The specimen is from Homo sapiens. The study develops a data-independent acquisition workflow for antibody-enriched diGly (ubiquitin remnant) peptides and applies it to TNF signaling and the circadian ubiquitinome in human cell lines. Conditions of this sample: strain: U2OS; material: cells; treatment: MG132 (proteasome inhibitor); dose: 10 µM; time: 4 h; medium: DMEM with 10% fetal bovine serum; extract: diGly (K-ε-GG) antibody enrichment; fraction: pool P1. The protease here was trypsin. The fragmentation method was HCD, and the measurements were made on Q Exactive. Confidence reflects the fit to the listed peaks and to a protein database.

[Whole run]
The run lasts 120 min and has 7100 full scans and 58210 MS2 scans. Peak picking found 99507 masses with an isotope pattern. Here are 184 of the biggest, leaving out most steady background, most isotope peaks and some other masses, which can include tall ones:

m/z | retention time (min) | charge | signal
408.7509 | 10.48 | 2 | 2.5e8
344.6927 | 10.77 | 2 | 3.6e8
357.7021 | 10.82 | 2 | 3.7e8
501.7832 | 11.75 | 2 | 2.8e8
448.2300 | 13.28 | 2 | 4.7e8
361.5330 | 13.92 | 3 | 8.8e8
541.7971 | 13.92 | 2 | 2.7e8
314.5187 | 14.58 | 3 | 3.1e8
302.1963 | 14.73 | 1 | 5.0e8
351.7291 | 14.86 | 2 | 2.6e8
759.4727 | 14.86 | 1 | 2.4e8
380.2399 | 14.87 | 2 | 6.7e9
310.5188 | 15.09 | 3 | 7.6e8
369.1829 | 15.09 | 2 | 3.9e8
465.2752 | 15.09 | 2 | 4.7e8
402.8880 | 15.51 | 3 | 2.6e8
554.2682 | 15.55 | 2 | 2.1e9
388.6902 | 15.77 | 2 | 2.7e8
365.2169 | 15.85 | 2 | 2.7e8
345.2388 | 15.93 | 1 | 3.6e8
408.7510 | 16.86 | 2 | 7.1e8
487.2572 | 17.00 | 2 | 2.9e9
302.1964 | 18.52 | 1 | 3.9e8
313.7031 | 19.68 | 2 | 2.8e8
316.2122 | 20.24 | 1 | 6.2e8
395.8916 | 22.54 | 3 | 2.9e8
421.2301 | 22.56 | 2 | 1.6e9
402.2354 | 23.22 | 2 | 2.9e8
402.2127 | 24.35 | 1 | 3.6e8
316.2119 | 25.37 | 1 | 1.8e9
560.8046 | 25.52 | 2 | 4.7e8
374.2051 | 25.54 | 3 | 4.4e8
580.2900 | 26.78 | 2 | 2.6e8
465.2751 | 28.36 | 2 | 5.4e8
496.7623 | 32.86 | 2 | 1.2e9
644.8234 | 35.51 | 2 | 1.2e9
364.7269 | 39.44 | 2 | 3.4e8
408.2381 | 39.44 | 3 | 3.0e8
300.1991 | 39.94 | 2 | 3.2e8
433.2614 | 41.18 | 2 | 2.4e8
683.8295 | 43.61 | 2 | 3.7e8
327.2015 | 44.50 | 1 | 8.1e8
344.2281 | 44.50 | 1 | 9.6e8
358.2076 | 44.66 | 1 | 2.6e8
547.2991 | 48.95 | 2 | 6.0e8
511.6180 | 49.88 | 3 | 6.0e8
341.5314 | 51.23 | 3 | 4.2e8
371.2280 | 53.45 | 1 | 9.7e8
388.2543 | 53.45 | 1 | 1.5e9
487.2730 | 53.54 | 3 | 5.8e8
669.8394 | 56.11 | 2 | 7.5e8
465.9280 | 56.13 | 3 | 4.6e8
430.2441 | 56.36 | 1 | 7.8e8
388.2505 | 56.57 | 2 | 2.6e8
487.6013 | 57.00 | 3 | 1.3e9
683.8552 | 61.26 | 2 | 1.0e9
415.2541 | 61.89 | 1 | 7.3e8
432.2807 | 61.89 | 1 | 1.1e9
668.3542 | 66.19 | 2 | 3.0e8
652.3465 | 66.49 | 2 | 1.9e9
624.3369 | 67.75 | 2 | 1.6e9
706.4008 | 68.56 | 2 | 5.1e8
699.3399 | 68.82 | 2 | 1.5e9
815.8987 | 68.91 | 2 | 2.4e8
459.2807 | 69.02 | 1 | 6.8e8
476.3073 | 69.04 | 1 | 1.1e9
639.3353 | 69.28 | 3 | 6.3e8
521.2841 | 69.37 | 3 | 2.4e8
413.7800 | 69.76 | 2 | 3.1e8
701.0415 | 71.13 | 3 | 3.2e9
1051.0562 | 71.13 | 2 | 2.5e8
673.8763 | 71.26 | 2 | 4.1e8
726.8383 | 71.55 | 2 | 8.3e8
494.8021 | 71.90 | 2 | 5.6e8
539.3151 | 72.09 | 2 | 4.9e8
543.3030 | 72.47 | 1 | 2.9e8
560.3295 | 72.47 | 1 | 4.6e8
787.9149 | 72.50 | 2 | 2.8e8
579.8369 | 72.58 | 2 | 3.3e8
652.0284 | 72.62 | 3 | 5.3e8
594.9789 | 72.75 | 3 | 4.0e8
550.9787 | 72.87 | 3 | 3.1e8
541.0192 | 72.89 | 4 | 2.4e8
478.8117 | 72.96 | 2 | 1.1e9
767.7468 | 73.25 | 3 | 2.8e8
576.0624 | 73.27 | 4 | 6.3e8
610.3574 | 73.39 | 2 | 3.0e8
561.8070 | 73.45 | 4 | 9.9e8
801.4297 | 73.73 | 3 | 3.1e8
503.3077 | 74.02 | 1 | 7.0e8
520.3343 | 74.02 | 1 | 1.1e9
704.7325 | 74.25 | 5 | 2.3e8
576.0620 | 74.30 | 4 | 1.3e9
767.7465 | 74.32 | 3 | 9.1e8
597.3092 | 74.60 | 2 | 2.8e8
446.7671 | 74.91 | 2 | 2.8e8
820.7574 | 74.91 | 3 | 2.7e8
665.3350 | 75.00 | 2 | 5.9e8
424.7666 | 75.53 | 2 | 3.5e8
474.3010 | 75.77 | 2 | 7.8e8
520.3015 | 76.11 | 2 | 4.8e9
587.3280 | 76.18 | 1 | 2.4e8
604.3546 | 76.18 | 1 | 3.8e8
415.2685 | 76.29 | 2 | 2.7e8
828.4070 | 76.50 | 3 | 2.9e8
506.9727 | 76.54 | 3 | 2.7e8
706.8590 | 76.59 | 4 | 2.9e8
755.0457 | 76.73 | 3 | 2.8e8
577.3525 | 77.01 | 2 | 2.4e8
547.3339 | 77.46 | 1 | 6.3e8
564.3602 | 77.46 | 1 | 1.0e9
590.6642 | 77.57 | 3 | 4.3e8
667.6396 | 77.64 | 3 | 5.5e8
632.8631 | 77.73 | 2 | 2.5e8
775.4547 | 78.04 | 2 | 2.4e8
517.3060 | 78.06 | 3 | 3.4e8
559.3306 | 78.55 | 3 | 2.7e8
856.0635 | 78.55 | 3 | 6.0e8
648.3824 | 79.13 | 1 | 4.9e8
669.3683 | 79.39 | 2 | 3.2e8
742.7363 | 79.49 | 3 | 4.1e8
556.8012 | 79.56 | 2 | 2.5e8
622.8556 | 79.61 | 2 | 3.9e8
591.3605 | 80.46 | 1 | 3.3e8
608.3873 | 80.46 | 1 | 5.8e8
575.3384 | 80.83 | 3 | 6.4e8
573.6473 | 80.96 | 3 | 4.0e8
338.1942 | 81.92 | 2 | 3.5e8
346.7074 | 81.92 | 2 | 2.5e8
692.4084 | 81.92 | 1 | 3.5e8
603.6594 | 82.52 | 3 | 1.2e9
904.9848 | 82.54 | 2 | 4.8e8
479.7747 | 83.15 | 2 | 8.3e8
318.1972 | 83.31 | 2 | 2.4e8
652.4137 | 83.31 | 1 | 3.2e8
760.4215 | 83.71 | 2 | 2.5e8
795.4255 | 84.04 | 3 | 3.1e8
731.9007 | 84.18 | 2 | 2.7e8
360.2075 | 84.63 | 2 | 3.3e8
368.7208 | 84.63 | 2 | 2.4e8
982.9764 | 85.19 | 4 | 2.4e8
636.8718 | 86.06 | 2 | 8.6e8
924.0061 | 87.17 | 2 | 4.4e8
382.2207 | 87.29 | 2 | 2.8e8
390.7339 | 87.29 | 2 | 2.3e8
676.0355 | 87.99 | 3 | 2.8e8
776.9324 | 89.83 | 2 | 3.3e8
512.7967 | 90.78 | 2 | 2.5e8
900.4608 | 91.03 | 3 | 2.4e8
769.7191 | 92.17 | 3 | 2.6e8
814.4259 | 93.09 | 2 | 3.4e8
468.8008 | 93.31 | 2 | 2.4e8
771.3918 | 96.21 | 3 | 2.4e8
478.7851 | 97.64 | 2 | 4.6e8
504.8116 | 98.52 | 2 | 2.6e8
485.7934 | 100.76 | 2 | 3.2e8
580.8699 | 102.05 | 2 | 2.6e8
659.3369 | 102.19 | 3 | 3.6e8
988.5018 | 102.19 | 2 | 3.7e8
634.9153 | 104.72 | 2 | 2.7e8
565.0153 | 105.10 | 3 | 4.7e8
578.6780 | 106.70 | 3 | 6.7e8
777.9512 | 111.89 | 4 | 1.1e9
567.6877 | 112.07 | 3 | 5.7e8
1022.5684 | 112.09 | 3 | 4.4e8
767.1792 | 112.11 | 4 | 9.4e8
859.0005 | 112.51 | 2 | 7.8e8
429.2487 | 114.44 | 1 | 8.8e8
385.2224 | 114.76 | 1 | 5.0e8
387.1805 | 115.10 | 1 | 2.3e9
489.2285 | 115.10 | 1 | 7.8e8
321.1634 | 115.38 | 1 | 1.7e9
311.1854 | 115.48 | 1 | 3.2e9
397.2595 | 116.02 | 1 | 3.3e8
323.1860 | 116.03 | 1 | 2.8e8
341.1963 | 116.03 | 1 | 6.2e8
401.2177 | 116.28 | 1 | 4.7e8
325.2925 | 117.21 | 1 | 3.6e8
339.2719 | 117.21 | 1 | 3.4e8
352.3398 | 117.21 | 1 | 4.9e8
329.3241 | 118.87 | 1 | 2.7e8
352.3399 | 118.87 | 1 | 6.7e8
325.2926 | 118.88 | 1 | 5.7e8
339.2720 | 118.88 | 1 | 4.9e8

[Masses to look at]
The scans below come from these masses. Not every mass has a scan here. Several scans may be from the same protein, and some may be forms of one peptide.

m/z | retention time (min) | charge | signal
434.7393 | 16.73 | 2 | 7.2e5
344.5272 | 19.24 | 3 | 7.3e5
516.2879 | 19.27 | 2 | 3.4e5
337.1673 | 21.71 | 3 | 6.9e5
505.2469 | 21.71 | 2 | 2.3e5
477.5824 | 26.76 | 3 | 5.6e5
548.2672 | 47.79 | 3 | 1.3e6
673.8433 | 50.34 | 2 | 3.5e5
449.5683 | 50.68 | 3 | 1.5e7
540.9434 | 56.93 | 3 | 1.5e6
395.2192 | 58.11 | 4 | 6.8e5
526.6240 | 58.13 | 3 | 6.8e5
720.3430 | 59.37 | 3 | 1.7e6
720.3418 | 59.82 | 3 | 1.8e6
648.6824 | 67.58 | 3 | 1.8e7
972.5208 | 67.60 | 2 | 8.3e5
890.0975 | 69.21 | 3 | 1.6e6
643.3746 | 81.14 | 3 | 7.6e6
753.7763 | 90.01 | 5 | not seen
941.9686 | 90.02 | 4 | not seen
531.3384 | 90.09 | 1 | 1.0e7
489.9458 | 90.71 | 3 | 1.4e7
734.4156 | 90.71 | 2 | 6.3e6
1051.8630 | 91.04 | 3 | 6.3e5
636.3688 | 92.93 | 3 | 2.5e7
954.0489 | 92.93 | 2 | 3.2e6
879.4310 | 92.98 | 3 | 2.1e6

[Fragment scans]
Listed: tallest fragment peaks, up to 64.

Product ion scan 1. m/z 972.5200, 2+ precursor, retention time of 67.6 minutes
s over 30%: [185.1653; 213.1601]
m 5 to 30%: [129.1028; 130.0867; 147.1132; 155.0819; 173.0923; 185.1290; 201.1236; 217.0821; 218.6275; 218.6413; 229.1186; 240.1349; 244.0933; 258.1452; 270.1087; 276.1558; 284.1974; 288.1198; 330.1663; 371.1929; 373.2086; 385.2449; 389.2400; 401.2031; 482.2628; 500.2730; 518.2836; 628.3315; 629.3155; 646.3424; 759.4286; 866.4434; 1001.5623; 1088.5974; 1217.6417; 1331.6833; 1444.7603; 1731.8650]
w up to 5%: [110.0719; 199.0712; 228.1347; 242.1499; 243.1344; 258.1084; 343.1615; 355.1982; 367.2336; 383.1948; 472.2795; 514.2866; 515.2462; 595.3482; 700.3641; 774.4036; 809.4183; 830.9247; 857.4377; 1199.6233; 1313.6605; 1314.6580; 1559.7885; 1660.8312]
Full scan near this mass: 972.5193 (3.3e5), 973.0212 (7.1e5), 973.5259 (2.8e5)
Labelled peaks: y1 +K (147.11), y2 +E (276.16), y3 +L (389.24), y4 +E (518.28), y5 +Q (646.34), y6 +L (759.43), y7 +K[+114.0429] (1001.56), y8 +S (1088.60), y9 +E (1217.64), y10 +N (1331.68), y11 +I (1444.76), y12 +D (1559.79), y13 +T (1660.83), y13(2+) (830.92), y14 +A (1731.87), y14(2+) (866.44), b2 +VI (213.16), b3 +A (284.20), b4 +T (385.24), b5 +D (500.27), y1-H2O (129.10), y1-NH3 (130.09), y2-H2O (258.15), y5-H2O (628.33), y5-NH3 (629.32), y9-H2O (1199.62), y10-H2O (1313.66), y10-NH3 (1314.66), y14-H2O(2+) (857.44), b4-H2O (367.23), b5-H2O (482.26), b6-H2O (595.35), a2 (185.17), a5 (472.28), internal AT-H2O (155.08), internal AT (173.09), internal IA (185.13), internal TD-H2O (199.07), internal DI-CO (201.12), internal TD (217.08), internal IN (228.13), internal DI (229.12), internal LQ (242.15), internal EL (243.13), internal NE (244.09), internal QE (258.11), internal ATD-H2O (270.11), internal ATD (288.12), internal TDI (330.17), internal DIN (343.16), internal LQE (371.19), internal IATD (401.20)
Leading candidate: VIATDINESK[+114.0429]LQELEK, probability 99%
From: Dehydrogenase/reductase SDR family member 6 (BDH2, Q9BUT1)

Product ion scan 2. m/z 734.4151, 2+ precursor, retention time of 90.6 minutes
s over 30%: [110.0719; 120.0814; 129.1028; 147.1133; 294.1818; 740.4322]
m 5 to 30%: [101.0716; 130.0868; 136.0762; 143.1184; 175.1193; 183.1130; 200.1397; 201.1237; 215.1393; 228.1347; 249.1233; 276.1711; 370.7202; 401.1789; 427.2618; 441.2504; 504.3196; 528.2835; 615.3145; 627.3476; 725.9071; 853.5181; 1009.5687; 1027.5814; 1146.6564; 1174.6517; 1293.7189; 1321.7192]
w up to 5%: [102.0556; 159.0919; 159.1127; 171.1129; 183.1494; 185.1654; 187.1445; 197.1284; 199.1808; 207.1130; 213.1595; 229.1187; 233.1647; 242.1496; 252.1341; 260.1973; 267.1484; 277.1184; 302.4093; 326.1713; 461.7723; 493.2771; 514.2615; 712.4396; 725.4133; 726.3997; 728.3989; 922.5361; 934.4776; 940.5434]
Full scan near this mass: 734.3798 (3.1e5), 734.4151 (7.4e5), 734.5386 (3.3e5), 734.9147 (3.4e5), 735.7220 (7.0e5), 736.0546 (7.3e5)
Labelled peaks: y1 +K (147.11), y2 +F (294.18), y3 +F (441.25), y4 +S (528.28), y5 +S (615.31), y6 +I (728.40), b3 +RED (401.18), b4 +L (514.26), b5 +L (627.35), b6 +I (740.43), b6(2+) (370.72), b7 +I (853.52), b7(2+) (427.26), b8 +S (940.54), b9 +S (1027.58), b10 +F (1174.65), b11 +F (1321.72), y1-H2O (129.10), y1-NH3 (130.09), y2-H2O (276.17), y11-H2O (1293.72), b8-H2O (922.54), b8-H2O(2+) (461.77), b9-H2O (1009.57), a6 (712.44), a10 (1146.66), prec-H2O(2+) (725.41), prec-NH3(2+) (725.91), internal IS-H2O (183.11), internal IS (201.12), internal DL (229.12), imm(E) (102.06), imm(F) (120.08)
Leading candidate: REDLLIISSFFK, probability 99%
From: Transport and Golgi organization protein 1 homolog (MIA3, Q5JRA6)

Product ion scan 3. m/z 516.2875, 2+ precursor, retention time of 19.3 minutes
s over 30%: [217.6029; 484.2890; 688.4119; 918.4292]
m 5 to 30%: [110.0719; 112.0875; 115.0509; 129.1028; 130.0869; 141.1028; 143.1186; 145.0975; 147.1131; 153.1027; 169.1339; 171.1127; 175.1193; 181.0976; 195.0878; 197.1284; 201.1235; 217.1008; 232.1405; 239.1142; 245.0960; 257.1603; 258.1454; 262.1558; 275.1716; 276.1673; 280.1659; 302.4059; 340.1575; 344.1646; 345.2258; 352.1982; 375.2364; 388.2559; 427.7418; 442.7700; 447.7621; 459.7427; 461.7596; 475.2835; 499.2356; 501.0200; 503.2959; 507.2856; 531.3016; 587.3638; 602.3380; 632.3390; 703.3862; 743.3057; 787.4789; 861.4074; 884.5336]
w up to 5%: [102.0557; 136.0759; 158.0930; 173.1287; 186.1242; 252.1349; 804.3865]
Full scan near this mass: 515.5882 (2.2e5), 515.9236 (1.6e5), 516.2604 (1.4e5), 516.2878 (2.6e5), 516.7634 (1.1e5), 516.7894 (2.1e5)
Labelled peaks: y1 +R (175.12), y2 +G (232.14), y3 +L (345.23), y4 +K[+114.0429] (587.36), y5 +T (688.41), y6 +V (787.48), y7 +P (884.53), y7(2+) (442.77), b2 +M[+15.9949]P (245.10), b3 +V (344.16), y1-NH3 (158.09), b2-CH4SO (181.10), b3-CH4SO (280.17), a2 (217.10), prec-CH4SO(2+) (484.29), prec-H2O(2+) (507.29), imm(R-NH3) (112.09)
Leading candidate: M[+15.9949]PVTK[+114.0429]LGR, probability 99%
From: Small ribosomal subunit protein uS5 (RPS2, P15880)

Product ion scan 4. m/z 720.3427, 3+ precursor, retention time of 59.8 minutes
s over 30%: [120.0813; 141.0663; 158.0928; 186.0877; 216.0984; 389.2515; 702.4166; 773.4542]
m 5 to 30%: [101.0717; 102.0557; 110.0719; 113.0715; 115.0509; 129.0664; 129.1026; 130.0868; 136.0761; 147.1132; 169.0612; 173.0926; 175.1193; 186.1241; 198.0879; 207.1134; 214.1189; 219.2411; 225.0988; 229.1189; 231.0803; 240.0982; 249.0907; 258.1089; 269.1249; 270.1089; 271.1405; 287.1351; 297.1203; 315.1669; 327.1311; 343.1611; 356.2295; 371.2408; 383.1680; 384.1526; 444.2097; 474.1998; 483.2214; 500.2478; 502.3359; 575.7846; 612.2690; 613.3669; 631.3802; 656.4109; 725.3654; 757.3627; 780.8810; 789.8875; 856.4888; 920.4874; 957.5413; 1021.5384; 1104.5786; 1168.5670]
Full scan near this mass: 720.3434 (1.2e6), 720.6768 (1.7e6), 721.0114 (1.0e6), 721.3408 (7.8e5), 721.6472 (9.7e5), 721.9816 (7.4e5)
Labelled peaks: y1 +K (147.11), y2 +K[+114.0429] (389.25), y3 +I (502.34), y4 +E (631.38), y5 +A (702.42), y6 +A (773.45), y7 +M[+15.9949] (920.49), y8 +T (1021.54), y9 +M[+15.9949] (1168.57), b2 +NA (186.09), b3 +T (287.14), b5 +NV (500.25), y1-H2O (129.10), y1-NH3 (130.09), y2-H2O (371.24), y4-H2O (613.37), y7-CH4SO (856.49), y8-CH4SO (957.54), y9-CH4SO (1104.58), y9-H2O(2+) (575.78), y12-NH3(2+) (757.36), b2-NH3 (169.06), b3-H2O (269.12), b3-NH3 (270.11), b4-H2O (383.17), b4-NH3 (384.15), b5-NH3 (483.22), b6-NH3 (612.27), a2 (158.09), internal AT (173.09), internal NV-CO (186.12), internal TN-H2O (198.09), internal NV (214.12), internal TN (216.10), internal VE (229.12), internal M[+15.9949]T-H2O (231.08), internal EQ-H2O (240.10), internal M[+15.9949]T (249.09), internal EQ (258.11), internal TNV (315.17), internal NVE (343.16), internal IK[+114.0429] (356.23), internal TNVE (444.21), imm(Q) (101.07), imm(E) (102.06), imm(F) (120.08)
Leading candidate: NATNVEQSFM[+15.9949]TM[+15.9949]AAEIK[+114.0429]K, probability 99%
From: Ras-related protein Rab-1A (RAB1A, P62820)

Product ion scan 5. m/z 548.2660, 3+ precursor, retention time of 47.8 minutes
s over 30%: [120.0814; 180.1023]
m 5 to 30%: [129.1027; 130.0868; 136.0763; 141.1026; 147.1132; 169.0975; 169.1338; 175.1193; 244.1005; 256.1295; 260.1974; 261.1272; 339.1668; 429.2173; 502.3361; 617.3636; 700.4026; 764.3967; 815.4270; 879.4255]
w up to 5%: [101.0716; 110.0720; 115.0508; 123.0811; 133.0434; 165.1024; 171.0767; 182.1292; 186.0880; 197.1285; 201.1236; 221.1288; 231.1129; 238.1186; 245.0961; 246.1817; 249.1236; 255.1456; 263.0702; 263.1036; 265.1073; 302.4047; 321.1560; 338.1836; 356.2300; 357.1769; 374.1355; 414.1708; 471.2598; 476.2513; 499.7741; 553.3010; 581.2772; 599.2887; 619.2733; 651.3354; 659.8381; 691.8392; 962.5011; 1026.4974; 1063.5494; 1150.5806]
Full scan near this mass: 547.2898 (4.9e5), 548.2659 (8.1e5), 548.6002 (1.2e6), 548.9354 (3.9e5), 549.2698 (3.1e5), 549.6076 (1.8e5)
Labelled peaks: y1 +K (147.11), y2 +L (260.20), y3 +K[+114.0429] (502.34), y4 +D (617.36), y5 +M[+15.9949] (764.40), y6 +D (879.43), y7 +F (1026.50), y11(2+) (691.84), b2 +IM[+15.9949] (261.13), b4 +PA (429.22), y1-H2O (129.10), y1-NH3 (130.09), y5-CH4SO (700.40), y6-CH4SO (815.43), y7-CH4SO (962.50), y8-CH4SO (1063.55), y9-CH4SO (1150.58), y11-CH4SO(2+) (659.84), b2-CH4SO (197.13), b6-CH4SO (553.30), b6-H2O (599.29), internal PAS-H2O (238.12), internal PAS (256.13), internal PAST (357.18), internal DK[+114.0429]L (471.26), internal PASTFD (619.27), imm(F) (120.08)
Leading candidate: IM[+15.9949]PASTFDM[+15.9949]DK[+114.0429]LK, probability 99%
From: Carnosine N-methyltransferase (CARNMT1, Q8N4J0)

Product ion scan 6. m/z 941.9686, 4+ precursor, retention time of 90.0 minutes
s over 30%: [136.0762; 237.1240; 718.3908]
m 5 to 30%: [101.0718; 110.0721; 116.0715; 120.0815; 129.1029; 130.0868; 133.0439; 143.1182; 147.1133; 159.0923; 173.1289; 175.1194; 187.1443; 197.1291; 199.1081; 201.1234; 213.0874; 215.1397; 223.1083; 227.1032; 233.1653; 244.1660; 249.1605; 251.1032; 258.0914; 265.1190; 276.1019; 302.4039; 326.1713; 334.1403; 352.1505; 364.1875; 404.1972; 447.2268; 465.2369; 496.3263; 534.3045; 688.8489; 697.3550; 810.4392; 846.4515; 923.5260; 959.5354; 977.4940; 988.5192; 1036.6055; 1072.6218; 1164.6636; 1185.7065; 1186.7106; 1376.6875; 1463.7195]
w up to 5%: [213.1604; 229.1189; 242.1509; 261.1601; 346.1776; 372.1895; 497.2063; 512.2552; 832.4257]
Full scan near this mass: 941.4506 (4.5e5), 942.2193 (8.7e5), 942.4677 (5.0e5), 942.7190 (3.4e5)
Labelled peaks: y1 +K (147.11), y4 +HLV (496.33), y8 (988.52), y11 +PYQ (1376.69), y11(2+) (688.85), y12 +S (1463.72), y15(2+) +FTK[+114.0429] (977.49), b2 +TY (265.12), b3 +S (352.15), y1-H2O (129.10), y1-NH3 (130.09), b3-H2O (334.14), b4-H2O (497.21), a2 (237.12), internal TV-CO (173.13), internal LT-CO (187.14), internal LT-H2O (197.13), internal TP (199.11), internal TV (201.12), internal PD (213.09), internal LV (213.16), internal LT (215.14), internal YS-CO (223.11), internal DL (229.12), internal YS (251.10), internal PDL (326.17), internal SYL-H2O (346.18), internal SYL (364.19), internal K[+114.0429]E (372.19), internal SYLT (465.24), internal PDLW (512.26), imm(Q) (101.07), imm(H) (110.07), imm(F) (120.08), imm(Y) (136.08), imm(W) (159.09)
Leading candidate: TYSYLTPDLWK[+114.0429]ETVFTK[+114.0429]SPYQEFTDHLVK, probability 25%
From: Small ribosomal subunit protein uS5 (RPS2, P15880), if the peptide is right

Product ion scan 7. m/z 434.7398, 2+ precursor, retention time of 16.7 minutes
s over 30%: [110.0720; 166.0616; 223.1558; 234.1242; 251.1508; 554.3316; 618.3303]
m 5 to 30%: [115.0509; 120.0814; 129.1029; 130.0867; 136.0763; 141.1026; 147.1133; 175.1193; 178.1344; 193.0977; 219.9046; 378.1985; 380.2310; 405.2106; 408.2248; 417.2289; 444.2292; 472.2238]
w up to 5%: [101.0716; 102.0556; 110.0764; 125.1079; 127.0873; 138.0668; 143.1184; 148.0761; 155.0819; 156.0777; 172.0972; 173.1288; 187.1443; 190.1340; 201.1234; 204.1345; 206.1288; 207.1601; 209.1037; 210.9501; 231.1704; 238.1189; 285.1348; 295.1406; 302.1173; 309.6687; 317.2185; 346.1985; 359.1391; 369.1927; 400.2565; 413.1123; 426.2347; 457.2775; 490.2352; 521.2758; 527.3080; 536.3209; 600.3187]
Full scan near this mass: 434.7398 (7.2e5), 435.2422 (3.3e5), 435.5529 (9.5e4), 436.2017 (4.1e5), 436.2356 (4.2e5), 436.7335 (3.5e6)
Labelled peaks: y1 +K (147.11), y3 +GL (317.22), y5 +GM[+15.9949] (521.28), y6 +P (618.33), y6(2+) (309.67), y7(2+) +H (378.20), b2 +LH (251.15), y1-H2O (129.10), y1-NH3 (130.09), y4-CH4SO (400.26), y5-CH4SO (457.28), y6-CH4SO (554.33), y7-CH4SO(2+) (346.20), a2 (223.16), internal PGM[+15.9949] (302.12), internal PGM[+15.9949]G (359.14), internal PGM[+15.9949]GL (472.22), imm(H) (110.07)
Leading candidate: LHPGM[+15.9949]GLK, probability 98%
From: E3 ubiquitin-protein ligase TRIM68 (TRIM68, Q6AZZ1)

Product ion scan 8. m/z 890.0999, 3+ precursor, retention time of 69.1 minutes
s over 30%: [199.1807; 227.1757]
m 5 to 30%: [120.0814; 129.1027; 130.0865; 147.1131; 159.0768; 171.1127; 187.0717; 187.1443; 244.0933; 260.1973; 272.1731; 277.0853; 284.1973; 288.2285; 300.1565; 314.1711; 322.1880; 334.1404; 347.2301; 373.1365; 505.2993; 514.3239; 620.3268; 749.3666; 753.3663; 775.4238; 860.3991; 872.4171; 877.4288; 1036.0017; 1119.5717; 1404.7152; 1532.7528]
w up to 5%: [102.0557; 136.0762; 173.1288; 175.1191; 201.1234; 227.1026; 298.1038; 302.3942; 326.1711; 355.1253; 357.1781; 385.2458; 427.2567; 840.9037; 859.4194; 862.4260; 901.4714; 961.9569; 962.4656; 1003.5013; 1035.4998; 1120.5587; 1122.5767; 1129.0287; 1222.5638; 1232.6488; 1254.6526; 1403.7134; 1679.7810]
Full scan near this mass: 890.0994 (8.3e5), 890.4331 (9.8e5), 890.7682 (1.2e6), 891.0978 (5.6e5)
Labelled peaks: y1 +K (147.11), y2 +L (260.20), y3 +S (347.23), y5 +GT (505.30), y6 +D (620.33), y7 +E (749.37), y8 +Q (877.43), y9 +K[+114.0429] (1119.57), y10 +L (1232.65), y12 +GN (1403.71), y13 +E (1532.75), y14 +M[+15.9949] (1679.78), y17(2+) +GSV (961.96), y18(2+) +F (1035.50), b2 +IL (227.18), b3 +G (284.20), y1-H2O (129.10), y1-NH3 (130.09), y8-H2O (859.42), y8-NH3 (860.40), y18-CH4SO(2+) (1003.50), b9-H2O (872.42), a2 (199.18), internal GT (159.08), internal LG (171.11), internal SL-CO (173.13), internal GE (187.07), internal SL (201.12), internal GEG (244.09), internal M[+15.9949]E (277.09), internal LGE (300.16), internal GEF (334.14), internal QED-H2O (355.13), internal LGEG (357.18), internal QED (373.14), imm(E) (102.06), imm(F) (120.08), y17(2+) isotope (962.47), y18(2+) isotope (1036.00), y12 isotope (1404.72)
Leading candidate: ILGEGEFGSVM[+15.9949]EGNLK[+114.0429]QEDGTSLK, probability 99%
From: Tyrosine-protein kinase Mer (MERTK, Q12866)

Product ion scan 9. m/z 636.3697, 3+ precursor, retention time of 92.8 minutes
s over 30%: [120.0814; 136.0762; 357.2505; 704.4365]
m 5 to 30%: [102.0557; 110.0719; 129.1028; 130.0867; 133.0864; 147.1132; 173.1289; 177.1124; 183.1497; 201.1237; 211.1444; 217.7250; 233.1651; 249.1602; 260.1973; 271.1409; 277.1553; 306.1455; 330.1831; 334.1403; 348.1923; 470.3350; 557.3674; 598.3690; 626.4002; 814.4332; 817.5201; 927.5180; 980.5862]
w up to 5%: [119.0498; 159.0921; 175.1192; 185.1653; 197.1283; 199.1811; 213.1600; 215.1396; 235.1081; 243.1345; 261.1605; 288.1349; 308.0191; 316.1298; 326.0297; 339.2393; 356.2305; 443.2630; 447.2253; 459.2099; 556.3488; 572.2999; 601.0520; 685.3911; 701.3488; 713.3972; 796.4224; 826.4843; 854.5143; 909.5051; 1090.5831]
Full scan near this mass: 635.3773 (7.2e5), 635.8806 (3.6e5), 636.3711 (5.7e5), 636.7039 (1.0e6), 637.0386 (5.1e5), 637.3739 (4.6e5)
Labelled peaks: y1 +K (147.11), y2 +I (260.20), y3 +P (357.25), y4 +L (470.34), y5 +S (557.37), y6 +F (704.44), y7 +L (817.52), y8 +Y (980.59), b2 +IK[+114.0429] (356.23), b3 +S (443.26), b4 +L (556.35), b5 +E (685.39), b6 +E (814.43), b7 +I (927.52), b8 +Y (1090.58), y1-H2O (129.10), y1-NH3 (130.09), y3-H2O (339.24), b6-H2O (796.42), b7-H2O (909.51), internal SL-CO (173.13), internal LP-CO (183.15), internal SL (201.12), internal LP (211.14), internal LE-CO (215.14), internal LF-CO (233.17), internal FS (235.11), internal LE (243.13), internal IY-CO (249.16), internal LF (261.16), internal IY (277.16), internal LFS-H2O (330.18), internal LFS (348.19), internal SLEE (459.21), imm(E) (102.06), imm(F) (120.08), imm(Y) (136.08)
Leading candidate: IK[+114.0429]SLEEIYLFSLPIK, probability 99%
From: Small ribosomal subunit protein uS5 (RPS2, P15880)

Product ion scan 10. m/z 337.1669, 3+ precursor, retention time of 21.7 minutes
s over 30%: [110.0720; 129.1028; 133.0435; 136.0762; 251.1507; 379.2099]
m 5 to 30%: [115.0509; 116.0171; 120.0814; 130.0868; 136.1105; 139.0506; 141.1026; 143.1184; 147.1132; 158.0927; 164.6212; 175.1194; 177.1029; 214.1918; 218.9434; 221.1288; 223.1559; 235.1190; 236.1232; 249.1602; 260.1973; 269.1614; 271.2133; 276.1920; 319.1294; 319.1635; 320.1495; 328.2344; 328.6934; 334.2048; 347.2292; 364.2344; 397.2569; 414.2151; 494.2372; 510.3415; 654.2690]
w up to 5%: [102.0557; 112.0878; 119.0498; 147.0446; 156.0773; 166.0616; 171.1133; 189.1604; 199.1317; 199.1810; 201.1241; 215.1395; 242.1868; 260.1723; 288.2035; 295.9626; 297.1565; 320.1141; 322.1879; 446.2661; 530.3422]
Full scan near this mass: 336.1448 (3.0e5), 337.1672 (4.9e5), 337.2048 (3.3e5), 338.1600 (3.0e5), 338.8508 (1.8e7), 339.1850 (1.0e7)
Labelled peaks: y1 +R (175.12), y2 +F (322.19), y3 +G (379.21), y4 +D (494.24), y5 +C[+57.0215] (654.27), y1-NH3 (158.09), a2 (328.23), imm(R-NH3) (112.09), imm(F) (120.08), imm(C(cam)) (133.04)
Leading candidate: K[+114.0429]IC[+57.0215]DGFR, probability 85%
From: V-type proton ATPase 116 kDa subunit a 4 (ATP6V0A4, Q9HBG4)

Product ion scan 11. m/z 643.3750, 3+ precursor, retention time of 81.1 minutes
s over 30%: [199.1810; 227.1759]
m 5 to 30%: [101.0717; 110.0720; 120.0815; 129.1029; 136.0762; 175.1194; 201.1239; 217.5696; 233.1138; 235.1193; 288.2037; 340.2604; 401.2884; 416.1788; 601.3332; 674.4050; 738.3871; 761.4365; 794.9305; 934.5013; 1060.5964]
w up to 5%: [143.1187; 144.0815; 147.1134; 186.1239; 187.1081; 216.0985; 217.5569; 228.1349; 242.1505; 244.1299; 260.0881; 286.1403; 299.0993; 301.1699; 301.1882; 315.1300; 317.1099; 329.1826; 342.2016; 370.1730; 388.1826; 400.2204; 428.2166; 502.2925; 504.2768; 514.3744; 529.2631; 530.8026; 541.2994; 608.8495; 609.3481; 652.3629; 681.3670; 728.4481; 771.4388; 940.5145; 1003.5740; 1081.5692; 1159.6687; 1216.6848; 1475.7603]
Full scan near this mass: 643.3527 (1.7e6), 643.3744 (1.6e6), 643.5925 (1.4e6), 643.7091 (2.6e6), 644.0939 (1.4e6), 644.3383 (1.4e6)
Labelled peaks: y1 +R (175.12), y2 +L (288.20), y3 +L (401.29), y4 +L (514.37), y5 +C[+57.0215] (674.41), y6 +S (761.44), y7 +K[+114.0429] (1003.57), y7(2+) (502.29), y8 +G (1060.60), y8(2+) (530.80), y9 +V (1159.67), y10 +G (1216.68), y10(2+) (608.85), y11(2+) +S (652.36), y13 +GD (1475.76), y13(2+) (738.39), y14(2+) +I (794.93), b2 +LL (227.18), b3 +L (340.26), a2 (199.18), internal SGV (244.13), internal GDS (260.09), internal IGD (286.14), internal GDSG (317.11), y10(2+) isotope (609.35)
Leading candidate: LLLIGDSGVGK[+114.0429]SC[+57.0215]LLLR, probability 99%
From: Ras-related protein Rab-1A (RAB1A, P62820) (or a close relative)

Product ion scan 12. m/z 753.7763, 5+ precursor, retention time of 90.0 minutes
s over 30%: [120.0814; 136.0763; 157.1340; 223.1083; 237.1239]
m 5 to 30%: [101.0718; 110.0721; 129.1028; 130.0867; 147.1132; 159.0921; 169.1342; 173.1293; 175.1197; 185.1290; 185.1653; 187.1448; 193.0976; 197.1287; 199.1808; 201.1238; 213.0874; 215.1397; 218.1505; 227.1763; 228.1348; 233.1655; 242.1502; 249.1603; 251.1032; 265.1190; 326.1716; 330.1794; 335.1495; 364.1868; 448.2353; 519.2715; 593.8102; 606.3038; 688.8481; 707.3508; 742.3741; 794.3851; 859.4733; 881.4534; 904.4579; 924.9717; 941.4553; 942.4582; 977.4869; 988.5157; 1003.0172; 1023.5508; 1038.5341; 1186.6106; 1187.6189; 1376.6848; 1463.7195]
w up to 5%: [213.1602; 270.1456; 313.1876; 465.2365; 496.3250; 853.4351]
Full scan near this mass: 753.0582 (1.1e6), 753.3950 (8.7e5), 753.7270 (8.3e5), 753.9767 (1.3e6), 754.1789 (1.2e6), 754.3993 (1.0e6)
Labelled peaks: y1 +K (147.11), y4 +HLV (496.33), y7 +FTD (859.47), y8 +E (988.52), y8(3+) (330.18), y11 +PYQ (1376.68), y11(2+) (688.85), y12 +S (1463.72), y13(2+) +K[+114.0429] (853.44), y15(2+) +FT (977.49), y20(3+) (904.46), b2 +TY (265.12), y1-H2O (129.10), y1-NH3 (130.09), a2 (237.12), internal TV-CO (173.13), internal LV-CO (185.17), internal LT-CO (187.14), internal LT-H2O (197.13), internal TV (201.12), internal PD (213.09), internal LV (213.16), internal LT (215.14), internal YS-CO (223.11), internal YS (251.10), internal PDL (326.17), internal SYL (364.19), internal SYLT (465.24), imm(Q) (101.07), imm(H) (110.07), imm(F) (120.08), imm(Y) (136.08), imm(W) (159.09)
Leading candidate: TYSYLTPDLWK[+114.0429]ETVFTK[+114.0429]SPYQEFTDHLVK, probability 25%
From: Small ribosomal subunit protein uS5 (RPS2, P15880), if the peptide is right

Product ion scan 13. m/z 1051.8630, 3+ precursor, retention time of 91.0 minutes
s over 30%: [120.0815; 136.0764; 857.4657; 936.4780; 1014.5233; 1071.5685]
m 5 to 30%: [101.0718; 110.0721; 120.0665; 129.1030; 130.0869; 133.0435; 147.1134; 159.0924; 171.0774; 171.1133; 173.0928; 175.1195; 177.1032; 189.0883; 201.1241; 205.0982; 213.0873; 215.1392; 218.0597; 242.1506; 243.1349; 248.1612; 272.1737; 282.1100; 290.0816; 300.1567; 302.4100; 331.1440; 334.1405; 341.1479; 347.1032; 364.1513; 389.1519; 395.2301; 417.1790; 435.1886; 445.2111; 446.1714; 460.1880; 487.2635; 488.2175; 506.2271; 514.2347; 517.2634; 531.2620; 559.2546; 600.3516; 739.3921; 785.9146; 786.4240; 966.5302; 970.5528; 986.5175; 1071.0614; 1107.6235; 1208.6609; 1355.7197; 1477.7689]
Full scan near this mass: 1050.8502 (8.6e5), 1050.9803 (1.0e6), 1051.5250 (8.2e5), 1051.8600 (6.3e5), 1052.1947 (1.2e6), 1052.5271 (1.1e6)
Labelled peaks: y1 +K (147.11), y2 +T (248.16), y3 +F (395.23), y7 (966.53), y11 (1477.77), y11(2+) (739.39), b2 +AT (173.09), b4 +FD (435.19), b5 +A (506.23), y1-H2O (129.10), y1-NH3 (130.09), b4-H2O (417.18), b5-H2O (488.22), internal DAI (300.16), internal FDA (334.14), internal TFD (364.15), imm(F) (120.08), imm(Y) (136.08), imm(W) (159.09)
Leading candidate: ATFDAISK[+114.0429]TYSYLTPDLWK[+114.0429]ETVFTK, probability 40%
From: Small ribosomal subunit protein uS5 (RPS2, P15880), if the peptide is right

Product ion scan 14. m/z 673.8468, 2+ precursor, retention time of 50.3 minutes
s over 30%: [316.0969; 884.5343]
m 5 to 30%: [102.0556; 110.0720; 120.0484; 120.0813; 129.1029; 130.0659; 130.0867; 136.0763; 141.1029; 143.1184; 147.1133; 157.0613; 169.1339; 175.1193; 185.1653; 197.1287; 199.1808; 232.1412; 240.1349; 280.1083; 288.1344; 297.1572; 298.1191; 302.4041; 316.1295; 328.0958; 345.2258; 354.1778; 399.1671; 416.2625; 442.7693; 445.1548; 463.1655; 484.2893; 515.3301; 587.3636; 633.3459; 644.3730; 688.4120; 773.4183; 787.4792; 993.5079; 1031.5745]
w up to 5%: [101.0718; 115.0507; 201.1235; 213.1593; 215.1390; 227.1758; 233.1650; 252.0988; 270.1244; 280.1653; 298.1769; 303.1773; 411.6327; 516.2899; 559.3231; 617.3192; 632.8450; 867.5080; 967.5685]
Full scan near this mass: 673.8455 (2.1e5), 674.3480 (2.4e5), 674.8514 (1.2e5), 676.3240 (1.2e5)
Relative to scan 3, the neutral mass is about 315.12 Da heavier. The peaks in common include scan 3's y1, y2, y3, y4, y5, y6, y7 and y7(2+).
Labelled peaks: y1 +R (175.12), y2 +G (232.14), y3 +L (345.23), y4 +K[+114.0429] (587.36), y5 +T (688.41), y6 +V (787.48), y7 +P (884.53), y7(2+) (442.77), y8 +M[+15.9949] (1031.57), y8(2+) (516.29), b2 +EW (316.13), b3 +M[+15.9949] (463.17), y7-NH3 (867.51), y8-CH4SO (967.57), y8-CH4SO(2+) (484.29), b2-H2O (298.12), b3-CH4SO (399.17), b3-H2O (445.15), a1 (102.06), a2 (288.13), internal PV-CO (169.13), internal PV (197.13), internal VT (201.12), internal PVT-H2O (280.17), internal PVT (298.18)
Leading candidate: EWM[+15.9949]PVTK[+114.0429]LGR, probability 99%
From: Small ribosomal subunit protein uS5 (RPS2, P15880)

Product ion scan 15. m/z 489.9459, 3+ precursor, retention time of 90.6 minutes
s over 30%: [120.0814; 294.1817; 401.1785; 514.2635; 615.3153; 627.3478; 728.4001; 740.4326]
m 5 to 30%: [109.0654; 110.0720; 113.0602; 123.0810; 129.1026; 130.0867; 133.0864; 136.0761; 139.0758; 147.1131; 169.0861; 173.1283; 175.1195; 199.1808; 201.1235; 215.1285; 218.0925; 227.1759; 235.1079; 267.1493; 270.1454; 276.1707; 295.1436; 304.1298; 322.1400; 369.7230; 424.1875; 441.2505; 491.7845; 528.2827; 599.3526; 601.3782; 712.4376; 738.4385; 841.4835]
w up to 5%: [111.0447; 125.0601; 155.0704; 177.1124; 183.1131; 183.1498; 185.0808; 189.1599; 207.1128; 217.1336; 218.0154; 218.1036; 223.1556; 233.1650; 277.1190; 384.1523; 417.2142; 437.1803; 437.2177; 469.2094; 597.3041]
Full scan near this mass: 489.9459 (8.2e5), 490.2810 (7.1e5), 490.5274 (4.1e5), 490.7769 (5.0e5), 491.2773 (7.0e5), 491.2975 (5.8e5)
The same neutral mass as scan 2, at another charge and at about the same time. The peaks in common include scan 2's b5, b6, y1, y2, y3, y4, y5 and y6.
Labelled peaks: y1 +K (147.11), y2 +F (294.18), y3 +F (441.25), y4 +S (528.28), y5 +S (615.32), y6 +I (728.40), y7 +I (841.48), b3 +RED (401.18), b4 +L (514.26), b5 +L (627.35), b6 +I (740.43), y1-H2O (129.10), y1-NH3 (130.09), y2-H2O (276.17), y5-H2O (597.30), b3-NH3 (384.15), a5 (599.35), a6 (712.44), internal IS-CO (173.13), internal IS-H2O (183.11), internal LL-CO (199.18), internal IS (201.12), internal SF-CO (207.11), internal LL (227.18), internal SF (235.11), internal FF-CO (267.15), internal FF (295.14), internal SSF-H2O (304.13), internal SSF (322.14), internal SSFF (469.21), imm(F) (120.08)
Leading candidate: REDLLIISSFFK, probability 99%
From: Transport and Golgi organization protein 1 homolog (MIA3, Q5JRA6)

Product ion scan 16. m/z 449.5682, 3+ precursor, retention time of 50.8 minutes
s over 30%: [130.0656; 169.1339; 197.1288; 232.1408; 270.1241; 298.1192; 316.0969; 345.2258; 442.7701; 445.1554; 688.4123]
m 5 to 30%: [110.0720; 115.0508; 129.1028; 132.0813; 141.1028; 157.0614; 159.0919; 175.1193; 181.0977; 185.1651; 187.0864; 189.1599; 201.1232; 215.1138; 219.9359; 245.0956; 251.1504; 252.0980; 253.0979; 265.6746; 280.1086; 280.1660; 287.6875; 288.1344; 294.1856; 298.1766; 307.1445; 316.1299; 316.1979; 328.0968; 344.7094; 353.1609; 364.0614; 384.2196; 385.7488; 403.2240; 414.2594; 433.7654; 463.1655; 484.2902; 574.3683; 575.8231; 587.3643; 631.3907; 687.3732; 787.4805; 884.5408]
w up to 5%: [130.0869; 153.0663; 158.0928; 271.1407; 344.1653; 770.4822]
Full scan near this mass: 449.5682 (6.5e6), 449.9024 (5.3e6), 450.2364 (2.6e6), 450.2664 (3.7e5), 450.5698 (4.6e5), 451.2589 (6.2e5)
Same neutral mass as scan 14, at another charge and at about the same time. Shared peaks include that scan's y1, y2, y3, y4, y5, y6, y7 and y7(2+).
Labelled peaks: y1 +R (175.12), y2 +G (232.14), y3 +L (345.23), y4 +K[+114.0429] (587.36), y4(2+) (294.19), y5 +T (688.41), y5(2+) (344.71), y6 +V (787.48), y7 +P (884.54), y7(2+) (442.77), b2 +EW (316.13), b3 +M[+15.9949] (463.17), y1-NH3 (158.09), y2-NH3 (215.11), y7-H2O(2+) (433.77), b2-H2O (298.12), b3-H2O (445.16), a2 (288.13), internal PV-CO (169.13), internal PV (197.13), internal VT (201.12), internal M[+15.9949]P (245.10), internal PVT-H2O (280.17), internal PVT (298.18), internal M[+15.9949]PV (344.17), imm(W) (159.09)
Leading candidate: EWM[+15.9949]PVTK[+114.0429]LGR, probability 99%
From: Small ribosomal subunit protein uS5 (RPS2, P15880)

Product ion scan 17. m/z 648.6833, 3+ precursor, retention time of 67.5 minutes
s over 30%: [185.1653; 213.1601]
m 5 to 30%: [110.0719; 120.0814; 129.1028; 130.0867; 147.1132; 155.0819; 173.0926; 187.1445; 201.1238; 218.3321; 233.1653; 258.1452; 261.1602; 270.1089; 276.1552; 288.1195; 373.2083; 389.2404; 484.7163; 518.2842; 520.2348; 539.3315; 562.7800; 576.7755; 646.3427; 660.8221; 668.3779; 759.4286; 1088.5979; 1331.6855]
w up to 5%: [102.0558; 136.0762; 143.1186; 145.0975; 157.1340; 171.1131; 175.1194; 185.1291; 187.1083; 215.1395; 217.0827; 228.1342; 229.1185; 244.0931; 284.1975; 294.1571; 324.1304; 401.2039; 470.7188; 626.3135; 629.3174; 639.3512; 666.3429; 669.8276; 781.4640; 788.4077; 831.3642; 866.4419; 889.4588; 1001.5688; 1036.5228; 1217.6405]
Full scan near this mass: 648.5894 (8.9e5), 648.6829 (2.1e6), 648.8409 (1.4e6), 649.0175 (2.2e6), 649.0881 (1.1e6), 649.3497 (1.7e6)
Same neutral mass as scan 1, at another charge and at about the same time. Recurring here: scan 1's y4, y5, y6, y7, y8, y9, y10 and y14(2+).
Labelled peaks: y1 +K (147.11), y2 +E (276.16), y3 +L (389.24), y4 +E (518.28), y5 +Q (646.34), y6 +L (759.43), y7 +K[+114.0429] (1001.57), y8 +S (1088.60), y9 +E (1217.64), y10 +N (1331.69), y10(2+) (666.34), y14(2+) (866.44), b2 +VI (213.16), b3 +A (284.20), y1-H2O (129.10), y1-NH3 (130.09), y2-H2O (258.15), y5-NH3 (629.32), a2 (185.17), internal AT-CO (145.10), internal AT-H2O (155.08), internal IA-CO (157.13), internal AT (173.09), internal IA (185.13), internal DI-CO (201.12), internal TD (217.08), internal IN (228.13), internal DI (229.12), internal NE (244.09), internal ATD-H2O (270.11), internal ATD (288.12), internal IATD (401.20), imm(E) (102.06)
Leading candidate: VIATDINESK[+114.0429]LQELEK, probability 99%
From: Dehydrogenase/reductase SDR family member 6 (BDH2, Q9BUT1)
Likely interfering peptide: FSTHESAAHAIVSVNGTTIEGHVVK (4+, m/z 648.59): y5 (539.33), y6 (668.38), y7 (781.46), b8 (831.36)

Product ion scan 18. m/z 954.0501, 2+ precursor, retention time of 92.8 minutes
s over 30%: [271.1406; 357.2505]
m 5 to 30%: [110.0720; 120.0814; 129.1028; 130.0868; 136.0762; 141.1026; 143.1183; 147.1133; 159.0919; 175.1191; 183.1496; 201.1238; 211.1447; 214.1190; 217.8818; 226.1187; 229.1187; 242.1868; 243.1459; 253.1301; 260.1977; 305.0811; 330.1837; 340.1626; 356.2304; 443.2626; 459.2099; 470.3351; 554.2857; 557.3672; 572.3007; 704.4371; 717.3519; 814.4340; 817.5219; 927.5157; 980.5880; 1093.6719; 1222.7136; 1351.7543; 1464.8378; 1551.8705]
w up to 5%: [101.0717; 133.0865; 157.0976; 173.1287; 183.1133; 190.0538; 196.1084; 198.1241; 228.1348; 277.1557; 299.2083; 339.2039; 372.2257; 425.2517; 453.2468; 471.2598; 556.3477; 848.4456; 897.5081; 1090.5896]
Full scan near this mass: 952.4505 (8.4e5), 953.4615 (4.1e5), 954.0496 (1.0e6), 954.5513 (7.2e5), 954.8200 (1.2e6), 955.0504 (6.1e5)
The same neutral mass as scan 9, in a different charge state and at about the same time. Recurring here: scan 9's y1, y2, y3, y4, y5, y6, y7 and y8.
Labelled peaks: y1 +K (147.11), y2 +I (260.20), y3 +P (357.25), y4 +L (470.34), y5 +S (557.37), y6 +F (704.44), y7 +L (817.52), y8 +Y (980.59), y9 +I (1093.67), y10 +E (1222.71), y11 +E (1351.75), y12 +L (1464.84), y13 +S (1551.87), y14(2+) +K[+114.0429] (897.51), b2 +IK[+114.0429] (356.23), b3 +S (443.26), b4 +L (556.35), b6 +EE (814.43), b7 +I (927.52), b8 +Y (1090.59), y1-H2O (129.10), y1-NH3 (130.09), y2-H2O (242.19), b2-NH3 (339.20), b3-H2O (425.25), internal SL-CO (173.13), internal SL-H2O (183.11), internal LP-CO (183.15), internal SL (201.12), internal LP (211.14), internal IY (277.16), internal SLEE (459.21), imm(F) (120.08), imm(Y) (136.08)
Leading candidate: IK[+114.0429]SLEEIYLFSLPIK, probability 99%
From: Small ribosomal subunit protein uS5 (RPS2, P15880)

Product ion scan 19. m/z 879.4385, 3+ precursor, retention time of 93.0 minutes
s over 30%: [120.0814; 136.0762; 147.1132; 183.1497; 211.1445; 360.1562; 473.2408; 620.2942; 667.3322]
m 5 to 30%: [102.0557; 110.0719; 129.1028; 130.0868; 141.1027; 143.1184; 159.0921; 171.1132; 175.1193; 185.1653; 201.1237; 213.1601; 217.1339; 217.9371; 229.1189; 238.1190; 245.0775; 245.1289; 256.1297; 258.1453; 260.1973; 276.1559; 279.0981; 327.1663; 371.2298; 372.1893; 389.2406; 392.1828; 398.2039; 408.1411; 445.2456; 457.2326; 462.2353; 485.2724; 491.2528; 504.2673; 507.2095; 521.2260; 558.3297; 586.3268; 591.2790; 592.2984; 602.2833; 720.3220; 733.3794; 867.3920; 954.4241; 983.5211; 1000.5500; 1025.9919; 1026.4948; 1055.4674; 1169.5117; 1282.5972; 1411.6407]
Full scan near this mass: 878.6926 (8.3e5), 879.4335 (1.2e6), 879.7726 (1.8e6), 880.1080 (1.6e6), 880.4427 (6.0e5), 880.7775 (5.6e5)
Labelled peaks: y1 +K (147.11), y2 +E (276.16), y3 +W (462.24), y4 +E (591.28), y5 +E (720.32), y6 +F (867.39), y7 +S (954.42), y8 +T (1055.47), y9 +N (1169.51), y10 +L (1282.60), y11 +E (1411.64), y17(2+) (1025.99), b2 +IP (211.14), b4 +FD (473.24), b5 +L (586.33), b10 (983.52), y1-H2O (129.10), y1-NH3 (130.09), y2-H2O (258.15), a2 (183.15), a4 (445.25), a5 (558.33), internal PSA-H2O (238.12), internal PSA (256.13), internal PSAA (327.17), internal PFD (360.16), internal PSAAA (398.20), internal K[+114.0429]EL (485.27), imm(E) (102.06), imm(F) (120.08), imm(W) (159.09), y17(2+) isotope (1026.49)
Leading candidate: IPFDLPSAAAK[+114.0429]ELNTSFEEWEK, probability 99%
From: DNA annealing helicase and endonuclease ZRANB3 (ZRANB3, Q5FWF4)

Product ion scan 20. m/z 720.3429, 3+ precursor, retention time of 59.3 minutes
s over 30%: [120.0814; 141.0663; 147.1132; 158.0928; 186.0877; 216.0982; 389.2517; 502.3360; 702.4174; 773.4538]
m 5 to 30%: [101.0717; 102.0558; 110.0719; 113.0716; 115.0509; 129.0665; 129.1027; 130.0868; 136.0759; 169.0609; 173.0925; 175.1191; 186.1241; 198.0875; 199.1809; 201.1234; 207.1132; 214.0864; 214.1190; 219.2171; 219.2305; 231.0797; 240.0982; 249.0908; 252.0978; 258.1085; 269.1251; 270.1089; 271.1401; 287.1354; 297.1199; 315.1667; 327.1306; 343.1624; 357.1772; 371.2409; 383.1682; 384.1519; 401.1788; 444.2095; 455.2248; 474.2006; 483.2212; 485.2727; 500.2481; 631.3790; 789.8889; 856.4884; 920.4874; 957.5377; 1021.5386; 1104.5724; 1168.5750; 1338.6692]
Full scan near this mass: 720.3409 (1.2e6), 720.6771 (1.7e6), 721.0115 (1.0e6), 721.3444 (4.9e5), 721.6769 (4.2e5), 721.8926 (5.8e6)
The same precursor as scan 4. Recurring here: that scan's y2, y3, y4, y5, y6, y7, y8 and y9.
Labelled peaks: y1 +K (147.11), y2 +K[+114.0429] (389.25), y3 +I (502.34), y4 +E (631.38), y5 +A (702.42), y6 +A (773.45), y7 +M[+15.9949] (920.49), y8 +T (1021.54), y9 +M[+15.9949] (1168.58), b2 +NA (186.09), b3 +T (287.14), b4 +N (401.18), b5 +V (500.25), y1-H2O (129.10), y1-NH3 (130.09), y2-H2O (371.24), y7-CH4SO (856.49), y8-CH4SO (957.54), y9-CH4SO (1104.57), y11-CH4SO (1338.67), b2-NH3 (169.06), b3-H2O (269.13), b3-NH3 (270.11), b4-H2O (383.17), b4-NH3 (384.15), b5-NH3 (483.22), a2 (158.09), internal AT (173.09), internal NV-CO (186.12), internal TN-H2O (198.09), internal NV (214.12), internal TN (216.10), internal M[+15.9949]T-H2O (231.08), internal EQ-H2O (240.10), internal M[+15.9949]T (249.09), internal EQ (258.11), internal TNV (315.17), internal NVE (343.16), internal VEQ (357.18), internal TNVE (444.21), internal EIK[+114.0429] (485.27), imm(Q) (101.07), imm(E) (102.06), imm(F) (120.08)
Leading candidate: NATNVEQSFM[+15.9949]TM[+15.9949]AAEIK[+114.0429]K, probability 99%
From: Ras-related protein Rab-1A (RAB1A, P62820)

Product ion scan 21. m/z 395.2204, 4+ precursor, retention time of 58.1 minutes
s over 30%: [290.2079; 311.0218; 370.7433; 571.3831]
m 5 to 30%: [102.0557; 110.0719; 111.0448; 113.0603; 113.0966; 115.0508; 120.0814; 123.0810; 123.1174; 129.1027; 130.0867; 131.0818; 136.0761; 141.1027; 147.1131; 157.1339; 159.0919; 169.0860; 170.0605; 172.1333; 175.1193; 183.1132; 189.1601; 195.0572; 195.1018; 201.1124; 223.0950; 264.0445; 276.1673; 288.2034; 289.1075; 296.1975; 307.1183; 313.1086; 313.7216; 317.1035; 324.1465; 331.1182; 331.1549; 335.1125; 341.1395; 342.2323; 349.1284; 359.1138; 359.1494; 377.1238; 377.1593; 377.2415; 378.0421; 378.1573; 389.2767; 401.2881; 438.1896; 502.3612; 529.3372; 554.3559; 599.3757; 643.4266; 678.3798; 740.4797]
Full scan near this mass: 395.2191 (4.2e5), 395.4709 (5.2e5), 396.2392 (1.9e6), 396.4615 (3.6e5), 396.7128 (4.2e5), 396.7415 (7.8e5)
Labelled peaks: y1 +R (175.12), y2 +L (288.20), y3 +I (401.29), y4 +K[+114.0429] (643.43), y5 +P (740.48), y5(2+) (370.74), b2 +WH (324.15), b3 +N (438.19), imm(E) (102.06), imm(H) (110.07), imm(W) (159.09)
Leading candidate: WHNLESAPK[+114.0429]ILR, probability 99%
From: Kelch-like protein 11 (KLHL11, Q9NVR0)

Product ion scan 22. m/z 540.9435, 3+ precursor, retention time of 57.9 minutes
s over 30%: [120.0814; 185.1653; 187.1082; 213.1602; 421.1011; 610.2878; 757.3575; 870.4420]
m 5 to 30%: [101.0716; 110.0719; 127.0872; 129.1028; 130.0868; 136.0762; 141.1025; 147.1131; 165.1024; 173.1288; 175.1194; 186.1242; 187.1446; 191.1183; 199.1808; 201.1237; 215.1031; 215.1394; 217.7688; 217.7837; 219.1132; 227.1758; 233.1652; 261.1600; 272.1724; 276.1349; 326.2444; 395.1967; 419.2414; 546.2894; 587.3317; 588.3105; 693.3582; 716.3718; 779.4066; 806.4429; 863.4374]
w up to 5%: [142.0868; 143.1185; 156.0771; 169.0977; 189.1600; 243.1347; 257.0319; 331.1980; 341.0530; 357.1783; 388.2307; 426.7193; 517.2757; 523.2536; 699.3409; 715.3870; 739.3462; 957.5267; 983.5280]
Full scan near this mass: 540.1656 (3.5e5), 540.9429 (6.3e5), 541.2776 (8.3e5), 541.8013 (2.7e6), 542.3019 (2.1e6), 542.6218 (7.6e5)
Labelled peaks: none made
Leading candidate: no confident match

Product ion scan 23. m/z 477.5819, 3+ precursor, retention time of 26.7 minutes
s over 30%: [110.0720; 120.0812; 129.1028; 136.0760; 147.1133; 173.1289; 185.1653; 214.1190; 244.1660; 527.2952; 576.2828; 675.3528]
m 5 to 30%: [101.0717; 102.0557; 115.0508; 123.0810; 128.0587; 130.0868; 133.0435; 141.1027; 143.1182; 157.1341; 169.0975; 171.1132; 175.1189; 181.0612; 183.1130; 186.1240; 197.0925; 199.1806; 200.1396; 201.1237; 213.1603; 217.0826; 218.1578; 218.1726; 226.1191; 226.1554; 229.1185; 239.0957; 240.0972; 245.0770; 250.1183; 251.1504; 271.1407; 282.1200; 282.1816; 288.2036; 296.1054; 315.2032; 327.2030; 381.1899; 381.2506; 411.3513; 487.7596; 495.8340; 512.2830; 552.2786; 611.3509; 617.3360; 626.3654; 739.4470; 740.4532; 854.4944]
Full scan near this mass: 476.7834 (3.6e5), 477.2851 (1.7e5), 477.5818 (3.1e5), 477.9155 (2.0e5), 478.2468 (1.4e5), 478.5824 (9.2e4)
Labelled peaks: y1 +K (147.11), y2 +P (244.17), y3 +A (315.20), y5 +NM[+15.9949] (576.28), y6 +V (675.35), y8(2+) +GK[+114.0429] (487.76), y9(2+) +E (552.28), b2 +VL (213.16), y1-H2O (129.10), y1-NH3 (130.09), y2-H2O (226.16), y5-CH4SO (512.28), y6-CH4SO (611.35), a2 (185.17), imm(E) (102.06)
Leading candidate: VLDEGK[+114.0429]VNM[+15.9949]APK, probability 99%
From: Transport and Golgi organization protein 1 homolog (MIA3, Q5JRA6)

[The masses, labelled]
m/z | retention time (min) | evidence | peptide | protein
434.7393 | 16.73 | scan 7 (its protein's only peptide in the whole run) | LHPGM[+15.9949]GLK | TRIM68 (rests on one peptide)
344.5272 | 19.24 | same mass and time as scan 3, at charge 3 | M[+15.9949]PVTK[+114.0429]LGR | RPS2
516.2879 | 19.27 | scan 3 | M[+15.9949]PVTK[+114.0429]LGR | RPS2
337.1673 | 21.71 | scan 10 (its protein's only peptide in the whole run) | K[+114.0429]IC[+57.0215]DGFR | ATP6V0A4 (rests on one peptide)
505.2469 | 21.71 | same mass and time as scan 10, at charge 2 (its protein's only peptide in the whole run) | K[+114.0429]IC[+57.0215]DGFR | ATP6V0A4 (rests on one peptide)
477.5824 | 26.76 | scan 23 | VLDEGK[+114.0429]VNM[+15.9949]APK | MIA3
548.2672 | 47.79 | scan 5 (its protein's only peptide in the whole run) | IM[+15.9949]PASTFDM[+15.9949]DK[+114.0429]LK | CARNMT1 (rests on one peptide)
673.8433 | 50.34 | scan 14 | EWM[+15.9949]PVTK[+114.0429]LGR | RPS2
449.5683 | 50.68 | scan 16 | EWM[+15.9949]PVTK[+114.0429]LGR | RPS2
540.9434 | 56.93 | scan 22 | unknown | -
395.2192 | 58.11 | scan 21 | WHNLESAPK[+114.0429]ILR | KLHL11
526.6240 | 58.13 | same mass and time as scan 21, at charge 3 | WHNLESAPK[+114.0429]ILR | KLHL11
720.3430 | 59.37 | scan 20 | NATNVEQSFM[+15.9949]TM[+15.9949]AAEIK[+114.0429]K | RAB1A
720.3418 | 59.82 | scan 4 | NATNVEQSFM[+15.9949]TM[+15.9949]AAEIK[+114.0429]K | RAB1A
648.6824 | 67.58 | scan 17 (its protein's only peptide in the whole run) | VIATDINESK[+114.0429]LQELEK | BDH2 (rests on one peptide)
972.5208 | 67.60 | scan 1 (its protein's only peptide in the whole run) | VIATDINESK[+114.0429]LQELEK | BDH2 (rests on one peptide)
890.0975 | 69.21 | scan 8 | ILGEGEFGSVM[+15.9949]EGNLK[+114.0429]QEDGTSLK | MERTK
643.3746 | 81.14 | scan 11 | LLLIGDSGVGK[+114.0429]SC[+57.0215]LLLR | RAB1A (or a close relative)
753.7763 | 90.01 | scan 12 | TYSYLTPDLWK[+114.0429]ETVFTK[+114.0429]SPYQEFTDHLVK (only a guess) | RPS2, if the peptide is right
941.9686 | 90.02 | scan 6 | TYSYLTPDLWK[+114.0429]ETVFTK[+114.0429]SPYQEFTDHLVK (only a guess) | RPS2, if the peptide is right
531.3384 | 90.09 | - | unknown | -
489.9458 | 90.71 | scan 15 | REDLLIISSFFK | MIA3
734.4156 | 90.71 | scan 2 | REDLLIISSFFK | MIA3
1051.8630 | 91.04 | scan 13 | ATFDAISK[+114.0429]TYSYLTPDLWK[+114.0429]ETVFTK (only a guess) | RPS2, if the peptide is right
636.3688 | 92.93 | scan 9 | IK[+114.0429]SLEEIYLFSLPIK | RPS2
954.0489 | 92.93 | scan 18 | IK[+114.0429]SLEEIYLFSLPIK | RPS2
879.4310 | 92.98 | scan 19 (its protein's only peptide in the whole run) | IPFDLPSAAAK[+114.0429]ELNTSFEEWEK | ZRANB3 (rests on one peptide)

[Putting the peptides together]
- Scans 2, 15 and 23: 2 peptides of Transport and Golgi organization protein 1 homolog (MIA3, Q5JRA6). These scans cover residues 920-931 and 1749-1760 of its 1907 residues.
- Scans 3, 9, 14, 16 and 18: 3 peptides of Small ribosomal subunit protein uS5 (RPS2, P15880). These scans cover residues 59-68 and 75-89 of its 293 residues. Scans 6, 12 and 13 may belong here too.
- Scans 4, 11 and 20: 2 peptides of Ras-related protein Rab-1A (RAB1A, P62820). These scans cover residues 14-30 and 157-174 of its 205 residues. 1 of the peptides could also come from a close relative.